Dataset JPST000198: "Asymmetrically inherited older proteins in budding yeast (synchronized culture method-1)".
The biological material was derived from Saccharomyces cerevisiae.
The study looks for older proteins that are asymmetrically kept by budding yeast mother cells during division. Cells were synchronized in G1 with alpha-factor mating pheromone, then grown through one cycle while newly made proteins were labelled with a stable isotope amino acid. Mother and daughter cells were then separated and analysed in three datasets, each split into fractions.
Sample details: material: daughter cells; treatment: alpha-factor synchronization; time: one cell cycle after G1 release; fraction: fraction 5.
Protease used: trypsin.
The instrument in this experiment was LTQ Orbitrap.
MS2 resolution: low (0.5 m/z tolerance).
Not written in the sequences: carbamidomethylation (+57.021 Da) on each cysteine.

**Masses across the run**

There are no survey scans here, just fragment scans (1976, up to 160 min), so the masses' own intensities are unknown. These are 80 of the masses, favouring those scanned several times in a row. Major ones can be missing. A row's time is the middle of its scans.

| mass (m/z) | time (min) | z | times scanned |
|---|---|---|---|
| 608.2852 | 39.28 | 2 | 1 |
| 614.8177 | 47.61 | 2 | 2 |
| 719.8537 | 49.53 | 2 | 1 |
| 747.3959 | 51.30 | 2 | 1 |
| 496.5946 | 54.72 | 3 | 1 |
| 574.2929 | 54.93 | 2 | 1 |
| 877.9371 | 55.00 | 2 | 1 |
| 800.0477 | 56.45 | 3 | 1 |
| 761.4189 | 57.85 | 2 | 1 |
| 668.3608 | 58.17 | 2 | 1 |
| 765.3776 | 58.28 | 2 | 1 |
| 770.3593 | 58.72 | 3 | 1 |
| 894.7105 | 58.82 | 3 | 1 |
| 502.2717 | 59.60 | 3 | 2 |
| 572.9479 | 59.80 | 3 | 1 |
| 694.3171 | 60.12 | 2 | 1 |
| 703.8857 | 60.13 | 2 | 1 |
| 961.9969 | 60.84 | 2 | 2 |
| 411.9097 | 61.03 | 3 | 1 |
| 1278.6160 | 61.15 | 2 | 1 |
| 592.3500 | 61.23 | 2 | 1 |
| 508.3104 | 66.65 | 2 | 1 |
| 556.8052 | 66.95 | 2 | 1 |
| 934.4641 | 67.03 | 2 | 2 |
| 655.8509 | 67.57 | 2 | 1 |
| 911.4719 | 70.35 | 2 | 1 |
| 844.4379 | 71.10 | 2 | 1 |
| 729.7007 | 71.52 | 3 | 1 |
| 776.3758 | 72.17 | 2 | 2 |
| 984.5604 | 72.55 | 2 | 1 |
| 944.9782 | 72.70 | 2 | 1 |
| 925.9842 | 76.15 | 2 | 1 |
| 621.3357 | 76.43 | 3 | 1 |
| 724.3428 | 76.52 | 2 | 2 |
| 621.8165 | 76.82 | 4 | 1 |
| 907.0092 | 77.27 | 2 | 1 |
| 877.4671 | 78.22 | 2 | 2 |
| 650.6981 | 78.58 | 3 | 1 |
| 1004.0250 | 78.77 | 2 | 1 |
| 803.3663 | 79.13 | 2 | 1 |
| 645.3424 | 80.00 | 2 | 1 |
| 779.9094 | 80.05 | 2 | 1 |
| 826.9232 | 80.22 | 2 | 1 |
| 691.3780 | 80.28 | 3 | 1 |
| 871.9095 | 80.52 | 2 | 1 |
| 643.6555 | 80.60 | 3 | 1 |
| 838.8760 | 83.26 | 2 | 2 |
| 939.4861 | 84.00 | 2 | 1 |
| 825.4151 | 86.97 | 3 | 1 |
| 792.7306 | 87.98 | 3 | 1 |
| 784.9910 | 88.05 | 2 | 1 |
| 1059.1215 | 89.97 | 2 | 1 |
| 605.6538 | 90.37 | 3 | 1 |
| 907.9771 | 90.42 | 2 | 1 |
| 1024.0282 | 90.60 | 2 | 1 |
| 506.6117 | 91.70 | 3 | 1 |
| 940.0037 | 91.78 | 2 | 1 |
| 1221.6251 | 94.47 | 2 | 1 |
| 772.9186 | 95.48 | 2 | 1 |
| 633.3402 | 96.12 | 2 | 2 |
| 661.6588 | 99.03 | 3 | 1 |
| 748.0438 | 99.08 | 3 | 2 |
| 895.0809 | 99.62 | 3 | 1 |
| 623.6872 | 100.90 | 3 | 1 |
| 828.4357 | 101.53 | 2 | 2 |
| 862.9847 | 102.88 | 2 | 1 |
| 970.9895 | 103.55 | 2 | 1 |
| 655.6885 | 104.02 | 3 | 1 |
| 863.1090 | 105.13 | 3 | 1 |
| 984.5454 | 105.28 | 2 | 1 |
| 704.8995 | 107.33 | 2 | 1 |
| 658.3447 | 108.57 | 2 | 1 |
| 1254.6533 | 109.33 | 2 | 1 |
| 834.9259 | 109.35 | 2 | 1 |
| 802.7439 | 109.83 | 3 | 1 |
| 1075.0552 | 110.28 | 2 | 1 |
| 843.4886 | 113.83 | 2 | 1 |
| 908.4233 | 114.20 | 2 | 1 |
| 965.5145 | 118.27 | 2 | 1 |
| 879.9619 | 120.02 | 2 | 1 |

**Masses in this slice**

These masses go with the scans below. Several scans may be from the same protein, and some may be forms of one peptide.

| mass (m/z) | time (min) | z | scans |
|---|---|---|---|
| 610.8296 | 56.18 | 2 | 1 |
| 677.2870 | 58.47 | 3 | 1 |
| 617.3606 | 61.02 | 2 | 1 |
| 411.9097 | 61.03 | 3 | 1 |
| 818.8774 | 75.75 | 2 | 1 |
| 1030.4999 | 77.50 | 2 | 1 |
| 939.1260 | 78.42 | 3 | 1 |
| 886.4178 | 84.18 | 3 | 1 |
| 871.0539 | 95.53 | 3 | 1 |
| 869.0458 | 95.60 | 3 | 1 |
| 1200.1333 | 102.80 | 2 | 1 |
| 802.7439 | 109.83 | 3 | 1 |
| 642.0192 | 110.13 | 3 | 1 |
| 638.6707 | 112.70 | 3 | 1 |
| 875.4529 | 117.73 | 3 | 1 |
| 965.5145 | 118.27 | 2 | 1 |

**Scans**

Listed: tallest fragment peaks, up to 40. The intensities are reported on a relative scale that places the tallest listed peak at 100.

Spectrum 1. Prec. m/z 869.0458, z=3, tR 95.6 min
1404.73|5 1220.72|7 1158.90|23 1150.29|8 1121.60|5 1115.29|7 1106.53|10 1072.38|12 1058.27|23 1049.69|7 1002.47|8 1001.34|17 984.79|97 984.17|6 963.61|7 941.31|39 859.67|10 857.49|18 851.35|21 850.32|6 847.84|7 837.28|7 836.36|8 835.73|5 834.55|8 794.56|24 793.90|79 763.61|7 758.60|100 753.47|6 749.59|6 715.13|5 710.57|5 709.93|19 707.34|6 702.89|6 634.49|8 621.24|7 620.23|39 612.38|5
Labelled peaks:
620.23 → b5-H2O
634.49 → y5
707.34 → b6-H2O
709.93 → y12 2+
749.59 → y13-H2O 2+
758.60 → y13 2+
763.61 → y6
793.90 → y14 2+
834.55 → y7
835.73 → y7 iso1
941.31 → y16 2+
963.61 → y8
984.79 → y17 2+
1001.34 → b8-H2O
1058.27 → y18 2+
1072.38 → b9-H2O
1121.60 → y10
1158.90 → y20 2+
Possible identities:
- ECSNFSFFAPHCSAEAEFQALR [99%]
From: Pentafunctional AROM polypeptide (ARO1, P08566)

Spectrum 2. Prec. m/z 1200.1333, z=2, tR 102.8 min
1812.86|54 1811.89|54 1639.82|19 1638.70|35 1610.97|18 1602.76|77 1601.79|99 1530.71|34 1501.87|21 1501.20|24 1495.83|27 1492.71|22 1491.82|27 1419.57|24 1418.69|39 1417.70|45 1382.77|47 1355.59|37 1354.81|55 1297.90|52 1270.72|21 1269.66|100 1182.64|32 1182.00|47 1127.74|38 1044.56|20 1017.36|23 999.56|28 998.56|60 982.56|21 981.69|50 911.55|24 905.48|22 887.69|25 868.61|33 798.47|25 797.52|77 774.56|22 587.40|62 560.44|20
Labelled peaks:
560.44 → y5
774.56 → y7
887.69 → y16 2+
911.55 → y8
998.56 → y9
1017.36 → b9
1127.74 → y10
1269.66 → y12
1270.72 → y12 iso1
1382.77 → y13
1495.83 → y14
1610.97 → y15
Possible identities:
- VINALDYDIIAAESHTISQAVR [90%]
From: 5-formyltetrahydrofolate cyclo-ligase (FAU1, P40099)

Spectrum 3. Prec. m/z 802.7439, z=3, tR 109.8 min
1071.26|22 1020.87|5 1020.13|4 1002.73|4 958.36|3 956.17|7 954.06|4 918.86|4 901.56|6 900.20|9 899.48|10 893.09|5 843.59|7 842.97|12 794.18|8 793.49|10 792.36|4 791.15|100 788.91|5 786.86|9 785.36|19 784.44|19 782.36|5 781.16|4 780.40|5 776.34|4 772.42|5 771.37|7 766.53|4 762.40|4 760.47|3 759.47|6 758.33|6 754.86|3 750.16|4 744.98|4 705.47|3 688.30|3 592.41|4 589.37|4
Labelled peaks:
771.37 → y7
793.49 → b7
842.97 → y15 2+
899.48 → y16 2+
956.17 → y17 2+
1071.26 → y19 2+ or b19-H2O 2+
Possible identities:
- QHTELLADELNELETTLAHTK [90%]
From: Transcription initiation factor TFIID subunit 7 (TAF7, Q05021)

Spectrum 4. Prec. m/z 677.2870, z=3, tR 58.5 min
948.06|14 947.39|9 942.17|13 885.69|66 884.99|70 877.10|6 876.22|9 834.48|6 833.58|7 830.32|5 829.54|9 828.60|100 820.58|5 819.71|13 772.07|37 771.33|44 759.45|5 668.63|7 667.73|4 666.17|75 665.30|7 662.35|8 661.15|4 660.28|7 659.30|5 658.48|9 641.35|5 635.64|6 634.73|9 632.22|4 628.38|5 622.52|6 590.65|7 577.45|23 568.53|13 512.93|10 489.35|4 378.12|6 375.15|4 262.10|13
Labelled peaks:
262.10 → b2
375.15 → b3
378.12 → y3
489.35 → b4
512.93 → y9 2+
577.45 → y10 2+
634.73 → y11 2+
759.45 → y6
771.33 → y13 2+
819.71 → y14-H2O 2+ or y14-NH3 2+
828.60 → y14 2+
876.22 → y15-H2O 2+ or y15-NH3 2+
884.99 → y15 2+
942.17 → y16 2+
Possible identities:
- FNLNWSDEGHAHEDCAK [99%]
From: LOG family protein YJL055W (YJL055W, P47044)

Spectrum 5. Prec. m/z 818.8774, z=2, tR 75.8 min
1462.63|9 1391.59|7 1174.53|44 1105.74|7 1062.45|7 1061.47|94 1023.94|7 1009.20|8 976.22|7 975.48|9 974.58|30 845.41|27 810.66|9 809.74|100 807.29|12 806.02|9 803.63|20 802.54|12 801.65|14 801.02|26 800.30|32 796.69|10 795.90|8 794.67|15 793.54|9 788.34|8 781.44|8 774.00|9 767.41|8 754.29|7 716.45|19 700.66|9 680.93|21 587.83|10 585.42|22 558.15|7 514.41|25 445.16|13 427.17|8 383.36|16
Labelled peaks:
383.36 → y3
445.16 → b4-H2O
514.41 → y4
585.42 → y5
587.83 → y10 2+
680.93 → y12 2+
716.45 → y6
754.29 → y13 2+
809.74 → p-H2O 2+
845.41 → y7
974.58 → y8
975.48 → y8 iso1
1061.47 → y9
1062.45 → y9 iso1
1105.74 → b10-H2O
1174.53 → y10
1391.59 → b12
1462.63 → b13
Possible identities:
- EFSVISEEMAMHAR [99%]
From: GTPase-activating protein GYP2 (MDR1, P53258)

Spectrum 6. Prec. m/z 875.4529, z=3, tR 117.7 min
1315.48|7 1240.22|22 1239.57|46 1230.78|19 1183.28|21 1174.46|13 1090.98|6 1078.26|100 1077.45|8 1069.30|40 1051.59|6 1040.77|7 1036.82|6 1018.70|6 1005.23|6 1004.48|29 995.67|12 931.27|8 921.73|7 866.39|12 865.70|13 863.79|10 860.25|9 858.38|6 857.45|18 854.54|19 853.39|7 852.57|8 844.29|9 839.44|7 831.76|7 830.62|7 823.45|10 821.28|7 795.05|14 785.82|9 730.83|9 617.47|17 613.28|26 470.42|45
Labelled peaks:
470.42 → y4
617.47 → y5
730.83 → b13 2+
795.05 → b15 2+
823.45 → b16 2+
854.54 → b8
865.70 → y7
931.27 → b18 2+
995.67 → b19-H2O 2+
1004.48 → b19 2+
1018.70 → y9-H2O
1036.82 → y9
1069.30 → b20-H2O 2+
1078.26 → b20 2+
1183.28 → b22 2+
1230.78 → b23-H2O 2+
1239.57 → b23 2+
Possible identities:
- KDAEPVTIFEIGCGAGNTFFPILK [90%]
From: tRNA(Thr) (cytosine(32)-N(3))-methyltransferase (ABP140, Q08641)

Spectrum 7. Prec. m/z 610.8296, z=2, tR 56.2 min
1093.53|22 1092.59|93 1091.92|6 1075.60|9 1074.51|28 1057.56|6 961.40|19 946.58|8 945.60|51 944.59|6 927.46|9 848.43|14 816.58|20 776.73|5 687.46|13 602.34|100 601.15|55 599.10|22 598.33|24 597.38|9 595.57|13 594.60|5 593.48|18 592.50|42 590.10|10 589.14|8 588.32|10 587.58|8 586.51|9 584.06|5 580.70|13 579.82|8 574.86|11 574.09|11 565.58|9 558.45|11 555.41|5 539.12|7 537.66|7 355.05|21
Labelled peaks:
558.45 → y5
687.46 → y6
816.58 → y7
848.43 → b7
927.46 → y8-H2O
944.59 → b8-NH3
945.60 → y8
946.58 → y8 iso1
961.40 → b8
1057.56 → b9-NH3
1074.51 → b9
1075.60 → b9 iso1
1092.59 → y9
1093.53 → y9 iso1
Possible identities:
- KFEEEANLLK [99%]
From: DnaJ-like protein 1 (DJP1, P40564)

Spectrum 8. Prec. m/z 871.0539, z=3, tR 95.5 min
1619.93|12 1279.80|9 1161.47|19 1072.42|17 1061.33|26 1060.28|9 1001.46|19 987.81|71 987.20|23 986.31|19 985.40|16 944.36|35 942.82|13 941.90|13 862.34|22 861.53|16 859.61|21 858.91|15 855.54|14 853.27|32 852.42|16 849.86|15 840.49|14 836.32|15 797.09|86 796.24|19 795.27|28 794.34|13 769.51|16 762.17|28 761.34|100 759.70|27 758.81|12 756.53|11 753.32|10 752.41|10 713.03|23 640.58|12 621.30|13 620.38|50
Relative to scan 1, the neutral mass is about 6.02 Da heavier. Shifted by that mass, divided by the ion's charge: scan 1's y5 to 640.58, y6 to 769.51, y7 to 840.49, y12 2+ to 713.03, y13 2+ to 761.34.
Labelled peaks:
640.58 → y5
713.03 → y12 2+
752.41 → y6-NH3 or y13-H2O 2+
761.34 → y13 2+
769.51 → y6
797.09 → y14 2+
840.49 → y7
861.53 → y15-H2O 2+
944.36 → y16 2+
986.31 → b17 2+
987.81 → y17 2+
1001.46 → b8-H2O
1060.28 → b18 2+
1061.33 → y18 2+
1072.42 → b9-H2O
1161.47 → y20 2+
Possible identities:
- ECSNFSFFAPHCSAEAEFQALR(+6.02) [99%]
From: Pentafunctional AROM polypeptide (ARO1, P08566)

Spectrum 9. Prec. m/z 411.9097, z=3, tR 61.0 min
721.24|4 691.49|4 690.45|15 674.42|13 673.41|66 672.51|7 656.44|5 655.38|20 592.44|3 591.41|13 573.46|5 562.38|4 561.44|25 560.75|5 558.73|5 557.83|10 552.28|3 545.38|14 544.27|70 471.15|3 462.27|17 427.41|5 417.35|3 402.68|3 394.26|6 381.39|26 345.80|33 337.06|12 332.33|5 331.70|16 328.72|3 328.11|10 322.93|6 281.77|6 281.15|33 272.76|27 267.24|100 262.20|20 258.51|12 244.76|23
Labelled peaks:
281.15 → b5 2+
345.80 → b6 2+
381.39 → y3
462.27 → b4
544.27 → y4
545.38 → y4 iso1
561.44 → b5
562.38 → b5 iso1
655.38 → y5-H2O
656.44 → y5-H2O iso1
672.51 → b6-H2O
673.41 → y5
674.42 → y5 iso1
690.45 → b6
691.49 → b6 iso1
Possible identities:
- LK(+6.02)DVVEYLDK(+6.02) [99%]
From: 26S proteasome regulatory subunit RPN8 (RPN8, Q08723)

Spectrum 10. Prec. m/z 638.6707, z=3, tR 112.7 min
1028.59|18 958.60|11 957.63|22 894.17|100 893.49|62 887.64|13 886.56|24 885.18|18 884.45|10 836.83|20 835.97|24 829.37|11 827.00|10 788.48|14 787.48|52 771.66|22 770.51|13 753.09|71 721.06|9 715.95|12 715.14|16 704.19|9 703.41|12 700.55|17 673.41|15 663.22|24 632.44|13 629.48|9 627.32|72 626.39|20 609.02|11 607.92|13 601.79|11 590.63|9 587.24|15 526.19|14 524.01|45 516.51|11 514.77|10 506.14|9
Labelled peaks:
514.77 → b9 2+ or y13 3+
526.19 → y4
587.24 → b5
607.92 → y10 2+
673.41 → y5
700.55 → b6
721.06 → y12 2+
771.66 → y13 2+
787.48 → y6
788.48 → y6 iso1
829.37 → b7
835.97 → y14 2+
884.45 → b15 2+ or y15-H2O 2+
886.56 → y7
887.64 → y7 iso1
893.49 → y15 2+
957.63 → y8 or b8
1028.59 → b9
Possible identities:
- KDETLIEQAVNFLEHK [99%]
From: tRNA endonuclease VMS1 (VMS1, Q04311)

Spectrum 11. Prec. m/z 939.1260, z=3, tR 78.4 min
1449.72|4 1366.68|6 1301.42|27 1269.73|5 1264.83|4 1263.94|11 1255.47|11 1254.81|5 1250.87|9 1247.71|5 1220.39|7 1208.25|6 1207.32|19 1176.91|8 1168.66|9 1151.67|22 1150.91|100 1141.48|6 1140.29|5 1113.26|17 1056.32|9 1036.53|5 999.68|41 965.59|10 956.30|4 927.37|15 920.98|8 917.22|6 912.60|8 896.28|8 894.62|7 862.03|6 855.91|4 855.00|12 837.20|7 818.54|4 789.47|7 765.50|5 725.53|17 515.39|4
Labelled peaks:
725.53 → y14 2+
765.50 → y7
789.47 → y15 2+
818.54 → b7
855.00 → y16 2+
894.62 → y8
912.60 → y17 2+
956.30 → y18 2+
965.59 → y9
999.68 → y19 2+
1036.53 → y10
1056.32 → y20 2+
1113.26 → y21 2+
1176.91 → b22 2+ or y22 2+
1250.87 → y23 2+
1301.42 → y24 2+
1366.68 → b12
1449.72 → y14
Possible identities:
- TLTFQNISSDMKPQSTAAETSISTEK [99%]
From: Nucleoporin NUP82 (NUP82, P40368)

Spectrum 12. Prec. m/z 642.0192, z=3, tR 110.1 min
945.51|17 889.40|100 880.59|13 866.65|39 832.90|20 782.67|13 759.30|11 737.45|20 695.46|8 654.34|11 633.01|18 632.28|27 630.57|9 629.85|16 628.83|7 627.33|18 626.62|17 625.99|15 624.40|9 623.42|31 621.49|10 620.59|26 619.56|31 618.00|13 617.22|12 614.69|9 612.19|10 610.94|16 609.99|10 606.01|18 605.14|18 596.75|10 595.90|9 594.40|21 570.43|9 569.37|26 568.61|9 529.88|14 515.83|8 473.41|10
Labelled peaks:
473.41 → b8 2+
529.88 → b9 2+
594.40 → b10 2+
654.34 → b6
695.46 → b12 2+
737.45 → y6
782.67 → b7
832.90 → b14 2+
866.65 → y7
889.40 → b15 2+
945.51 → b8
Possible identities:
- KGELILQYLEDSQFLK [99%]
From: Epsin-5 (ENT5, Q03769)

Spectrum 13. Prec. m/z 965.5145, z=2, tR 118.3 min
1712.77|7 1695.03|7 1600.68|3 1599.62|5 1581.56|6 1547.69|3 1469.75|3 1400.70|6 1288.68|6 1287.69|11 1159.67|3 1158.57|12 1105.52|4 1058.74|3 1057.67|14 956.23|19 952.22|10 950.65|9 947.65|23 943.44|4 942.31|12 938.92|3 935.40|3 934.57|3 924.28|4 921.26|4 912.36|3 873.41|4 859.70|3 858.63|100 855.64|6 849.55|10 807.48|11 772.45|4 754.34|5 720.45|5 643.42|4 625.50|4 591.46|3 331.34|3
Labelled peaks:
331.34 → y3
591.46 → y5
625.50 → b6-H2O
643.42 → b6
720.45 → y6
754.34 → b7-H2O
772.45 → b7
807.48 → y7
849.55 → y15-H2O 2+
855.64 → b8-H2O
858.63 → y15 2+
873.41 → b8
942.31 → b9-H2O
943.44 → b9-H2O iso1
956.23 → p-H2O 2+
1057.67 → y9
1058.74 → y9 iso1
1105.52 → b10-H2O
1158.57 → y10
1159.67 → y10 iso1
1287.69 → y11
1288.68 → y11 iso1
1400.70 → y12
1469.75 → b13-NH3
1547.69 → y13
1599.62 → b14
1600.68 → b14 iso1
1695.03 → b15-H2O
1712.77 → b15
Possible identities:
- TLPAFLETSYSEFLIAK [99%]
From: GTPase-activating protein GYP2 (MDR1, P53258)

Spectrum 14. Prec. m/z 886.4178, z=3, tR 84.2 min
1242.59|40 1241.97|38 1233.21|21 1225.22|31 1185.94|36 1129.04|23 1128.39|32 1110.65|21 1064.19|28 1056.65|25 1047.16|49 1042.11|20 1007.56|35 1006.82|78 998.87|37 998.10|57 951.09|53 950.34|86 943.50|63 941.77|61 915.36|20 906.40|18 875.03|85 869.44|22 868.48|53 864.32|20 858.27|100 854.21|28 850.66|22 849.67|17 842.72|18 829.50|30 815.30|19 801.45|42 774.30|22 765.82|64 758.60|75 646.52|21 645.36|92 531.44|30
Labelled peaks:
531.44 → y4
645.36 → y5
646.52 → y5 iso1
758.60 → y6
774.30 → y13 2+
801.45 → b14 2+
829.50 → y7
858.27 → b15 2+
915.36 → b16 2+
943.50 → y8
950.34 → b17 2+
1056.65 → y9
1064.19 → b19 2+
1110.65 → b10
1185.94 → b21 2+ or y10
1233.21 → b22-H2O 2+
1241.97 → b22 2+
Possible identities:
- NDHVSPSCNVTFNELNAINENIR [90%]
From: Endoplasmic oxidoreductin-1 (ERO1, Q03103)

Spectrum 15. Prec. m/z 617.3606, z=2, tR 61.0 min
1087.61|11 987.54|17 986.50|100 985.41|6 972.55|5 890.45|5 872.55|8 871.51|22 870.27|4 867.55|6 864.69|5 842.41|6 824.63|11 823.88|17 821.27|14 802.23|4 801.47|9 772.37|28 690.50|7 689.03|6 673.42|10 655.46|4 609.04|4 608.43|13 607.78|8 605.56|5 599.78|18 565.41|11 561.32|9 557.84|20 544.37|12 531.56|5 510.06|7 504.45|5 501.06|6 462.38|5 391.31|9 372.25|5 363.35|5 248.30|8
Same neutral mass as scan 9, in a different charge state and at about the same time. Shared peaks include that scan's b4, b5, b6, y4 and y5.
Labelled peaks:
248.30 → b2
462.38 → b4
544.37 → y4
561.32 → b5
608.43 → p-H2O 2+
655.46 → y5-H2O
673.42 → y5
690.50 → b6
772.37 → y6
871.51 → y7
872.55 → y7 iso1
986.50 → y8
987.54 → y8 iso1
Possible identities:
- LK(+6.02)DVVEYLDK(+6.02) [99%]
From: 26S proteasome regulatory subunit RPN8 (RPN8, Q08723)

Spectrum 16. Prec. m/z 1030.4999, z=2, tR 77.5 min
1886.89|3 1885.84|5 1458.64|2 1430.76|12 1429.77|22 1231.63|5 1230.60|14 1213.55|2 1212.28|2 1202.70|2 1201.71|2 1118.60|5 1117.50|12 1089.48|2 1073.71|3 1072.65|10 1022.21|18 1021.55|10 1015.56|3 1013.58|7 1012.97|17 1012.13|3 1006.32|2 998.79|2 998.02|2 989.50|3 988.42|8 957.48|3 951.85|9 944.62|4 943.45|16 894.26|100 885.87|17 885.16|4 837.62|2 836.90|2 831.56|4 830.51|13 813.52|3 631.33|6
Labelled peaks:
631.33 → b6
813.52 → y7-NH3
830.51 → y7
836.90 → y14 2+
885.16 → y15-H2O 2+
894.26 → y15 2+
943.45 → y8 or b17 2+
951.85 → y16 2+
988.42 → b9
989.50 → b9 iso1
1021.55 → p-H2O 2+
1072.65 → y9
1073.71 → y9 iso1
1089.48 → a10
1117.50 → b10
1118.60 → b10 iso1
1201.71 → y10
1202.70 → a11
1213.55 → b11-NH3
1230.60 → b11
1231.63 → b11 iso1
1429.77 → y12
1430.76 → y12 iso1
1458.64 → b13
1885.84 → b17
1886.89 → b17 iso1
Possible identities:
- ASDNSRPMEEIPMNSIIR [99%]
From: Vacuolar protein sorting-associated protein 29 (VPS29, P38759)

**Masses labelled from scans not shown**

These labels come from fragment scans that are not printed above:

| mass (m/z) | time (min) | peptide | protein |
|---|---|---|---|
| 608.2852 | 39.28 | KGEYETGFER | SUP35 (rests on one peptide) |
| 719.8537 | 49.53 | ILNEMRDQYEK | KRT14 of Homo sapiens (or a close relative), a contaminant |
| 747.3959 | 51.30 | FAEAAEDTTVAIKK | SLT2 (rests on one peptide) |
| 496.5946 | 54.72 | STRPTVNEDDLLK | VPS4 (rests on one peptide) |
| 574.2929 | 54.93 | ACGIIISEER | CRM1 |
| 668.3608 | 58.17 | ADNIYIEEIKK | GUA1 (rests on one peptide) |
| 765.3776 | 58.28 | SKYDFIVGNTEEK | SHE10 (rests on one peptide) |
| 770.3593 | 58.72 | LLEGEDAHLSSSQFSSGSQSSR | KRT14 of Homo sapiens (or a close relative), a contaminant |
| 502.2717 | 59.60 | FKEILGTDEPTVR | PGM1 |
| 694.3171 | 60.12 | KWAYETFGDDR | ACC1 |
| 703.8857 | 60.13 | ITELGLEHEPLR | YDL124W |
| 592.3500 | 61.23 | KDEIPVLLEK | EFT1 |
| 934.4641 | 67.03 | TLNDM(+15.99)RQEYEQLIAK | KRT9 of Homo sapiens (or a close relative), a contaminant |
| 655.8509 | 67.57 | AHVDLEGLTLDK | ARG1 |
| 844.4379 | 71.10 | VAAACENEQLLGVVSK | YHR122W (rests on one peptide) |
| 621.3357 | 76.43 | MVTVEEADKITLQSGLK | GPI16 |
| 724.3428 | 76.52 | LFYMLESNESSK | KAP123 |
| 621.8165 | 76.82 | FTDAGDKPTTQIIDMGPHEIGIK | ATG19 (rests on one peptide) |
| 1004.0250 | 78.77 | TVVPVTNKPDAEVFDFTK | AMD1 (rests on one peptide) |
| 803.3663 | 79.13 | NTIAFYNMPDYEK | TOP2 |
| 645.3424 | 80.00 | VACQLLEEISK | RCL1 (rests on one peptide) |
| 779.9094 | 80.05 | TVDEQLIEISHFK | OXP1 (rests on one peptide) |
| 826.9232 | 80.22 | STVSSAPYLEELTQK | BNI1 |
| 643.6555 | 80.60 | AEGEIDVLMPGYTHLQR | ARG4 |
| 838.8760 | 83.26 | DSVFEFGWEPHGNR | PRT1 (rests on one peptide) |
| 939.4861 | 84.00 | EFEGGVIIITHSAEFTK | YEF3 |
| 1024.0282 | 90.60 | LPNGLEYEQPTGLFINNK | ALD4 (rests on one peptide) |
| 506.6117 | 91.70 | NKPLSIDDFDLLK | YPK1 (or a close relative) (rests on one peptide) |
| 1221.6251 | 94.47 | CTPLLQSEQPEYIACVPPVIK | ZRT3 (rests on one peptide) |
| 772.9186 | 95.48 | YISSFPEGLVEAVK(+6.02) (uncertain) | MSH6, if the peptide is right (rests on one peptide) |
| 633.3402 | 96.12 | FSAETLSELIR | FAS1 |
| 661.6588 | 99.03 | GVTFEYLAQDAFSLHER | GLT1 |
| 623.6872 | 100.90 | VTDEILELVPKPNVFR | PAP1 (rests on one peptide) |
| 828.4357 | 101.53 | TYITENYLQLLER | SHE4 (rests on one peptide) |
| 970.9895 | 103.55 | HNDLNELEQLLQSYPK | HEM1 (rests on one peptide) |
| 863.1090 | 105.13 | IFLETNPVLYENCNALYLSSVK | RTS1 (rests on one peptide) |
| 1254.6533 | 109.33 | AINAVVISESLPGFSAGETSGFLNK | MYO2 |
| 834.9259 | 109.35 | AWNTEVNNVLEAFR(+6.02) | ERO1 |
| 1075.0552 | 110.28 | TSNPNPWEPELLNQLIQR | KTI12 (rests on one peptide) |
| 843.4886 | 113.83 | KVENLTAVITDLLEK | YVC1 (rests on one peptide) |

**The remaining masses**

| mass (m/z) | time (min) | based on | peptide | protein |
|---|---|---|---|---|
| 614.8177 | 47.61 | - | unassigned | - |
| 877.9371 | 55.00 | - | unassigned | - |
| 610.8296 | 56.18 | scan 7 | KFEEEANLLK | DJP1 |
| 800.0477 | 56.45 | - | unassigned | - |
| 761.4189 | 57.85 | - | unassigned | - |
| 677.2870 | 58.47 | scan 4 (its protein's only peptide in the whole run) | FNLNWSDEGHAHEDCAK | YJL055W (rests on one peptide) |
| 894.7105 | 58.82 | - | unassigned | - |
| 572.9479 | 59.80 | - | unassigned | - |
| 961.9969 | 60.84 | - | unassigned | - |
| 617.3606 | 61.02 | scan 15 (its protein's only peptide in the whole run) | LK(+6.02)DVVEYLDK(+6.02) | RPN8 (rests on one peptide) |
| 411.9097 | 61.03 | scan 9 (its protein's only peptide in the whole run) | LK(+6.02)DVVEYLDK(+6.02) | RPN8 (rests on one peptide) |
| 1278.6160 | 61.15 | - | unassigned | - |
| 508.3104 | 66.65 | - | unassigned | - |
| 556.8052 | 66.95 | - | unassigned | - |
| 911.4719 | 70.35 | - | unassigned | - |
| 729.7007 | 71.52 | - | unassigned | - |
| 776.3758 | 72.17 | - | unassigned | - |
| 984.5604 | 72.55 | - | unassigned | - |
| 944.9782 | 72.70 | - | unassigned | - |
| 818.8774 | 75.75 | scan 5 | EFSVISEEMAMHAR | MDR1 |
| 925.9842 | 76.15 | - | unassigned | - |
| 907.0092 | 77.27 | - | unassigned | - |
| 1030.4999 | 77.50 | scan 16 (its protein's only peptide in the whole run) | ASDNSRPMEEIPMNSIIR | VPS29 (rests on one peptide) |
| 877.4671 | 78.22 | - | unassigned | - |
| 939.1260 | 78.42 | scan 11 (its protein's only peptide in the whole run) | TLTFQNISSDMKPQSTAAETSISTEK | NUP82 (rests on one peptide) |
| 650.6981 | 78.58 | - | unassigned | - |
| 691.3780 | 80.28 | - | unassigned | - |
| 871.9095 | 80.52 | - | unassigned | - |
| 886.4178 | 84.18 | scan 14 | NDHVSPSCNVTFNELNAINENIR | ERO1 |
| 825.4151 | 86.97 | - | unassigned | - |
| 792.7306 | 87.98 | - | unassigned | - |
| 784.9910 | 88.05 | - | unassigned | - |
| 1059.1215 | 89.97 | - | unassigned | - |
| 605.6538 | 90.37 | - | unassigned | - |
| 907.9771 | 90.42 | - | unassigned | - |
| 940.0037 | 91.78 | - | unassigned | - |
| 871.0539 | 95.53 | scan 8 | ECSNFSFFAPHCSAEAEFQALR(+6.02) | ARO1 |
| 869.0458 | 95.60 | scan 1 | ECSNFSFFAPHCSAEAEFQALR | ARO1 |
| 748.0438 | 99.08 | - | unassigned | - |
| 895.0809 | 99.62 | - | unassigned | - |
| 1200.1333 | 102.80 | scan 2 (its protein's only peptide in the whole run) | VINALDYDIIAAESHTISQAVR | FAU1 (rests on one peptide) |
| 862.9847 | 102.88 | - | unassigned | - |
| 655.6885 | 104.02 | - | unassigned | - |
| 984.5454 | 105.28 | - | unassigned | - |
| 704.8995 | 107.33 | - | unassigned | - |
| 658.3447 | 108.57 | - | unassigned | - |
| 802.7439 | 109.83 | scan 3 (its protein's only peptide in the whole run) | QHTELLADELNELETTLAHTK | TAF7 (rests on one peptide) |
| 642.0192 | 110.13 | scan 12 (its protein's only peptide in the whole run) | KGELILQYLEDSQFLK | ENT5 (rests on one peptide) |
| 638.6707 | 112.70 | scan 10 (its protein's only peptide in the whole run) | KDETLIEQAVNFLEHK | VMS1 (rests on one peptide) |
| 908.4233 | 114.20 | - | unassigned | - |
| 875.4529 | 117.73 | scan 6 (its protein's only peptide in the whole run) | KDAEPVTIFEIGCGAGNTFFPILK | ABP140 (rests on one peptide) |
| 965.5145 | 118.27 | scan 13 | TLPAFLETSYSEFLIAK | MDR1 |
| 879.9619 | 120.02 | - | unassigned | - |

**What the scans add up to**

- Scans 5 and 13: 2 peptides of GTPase-activating protein GYP2 (MDR1, P53258). These scans cover residues 165-181 and 500-513 of its 950 residues.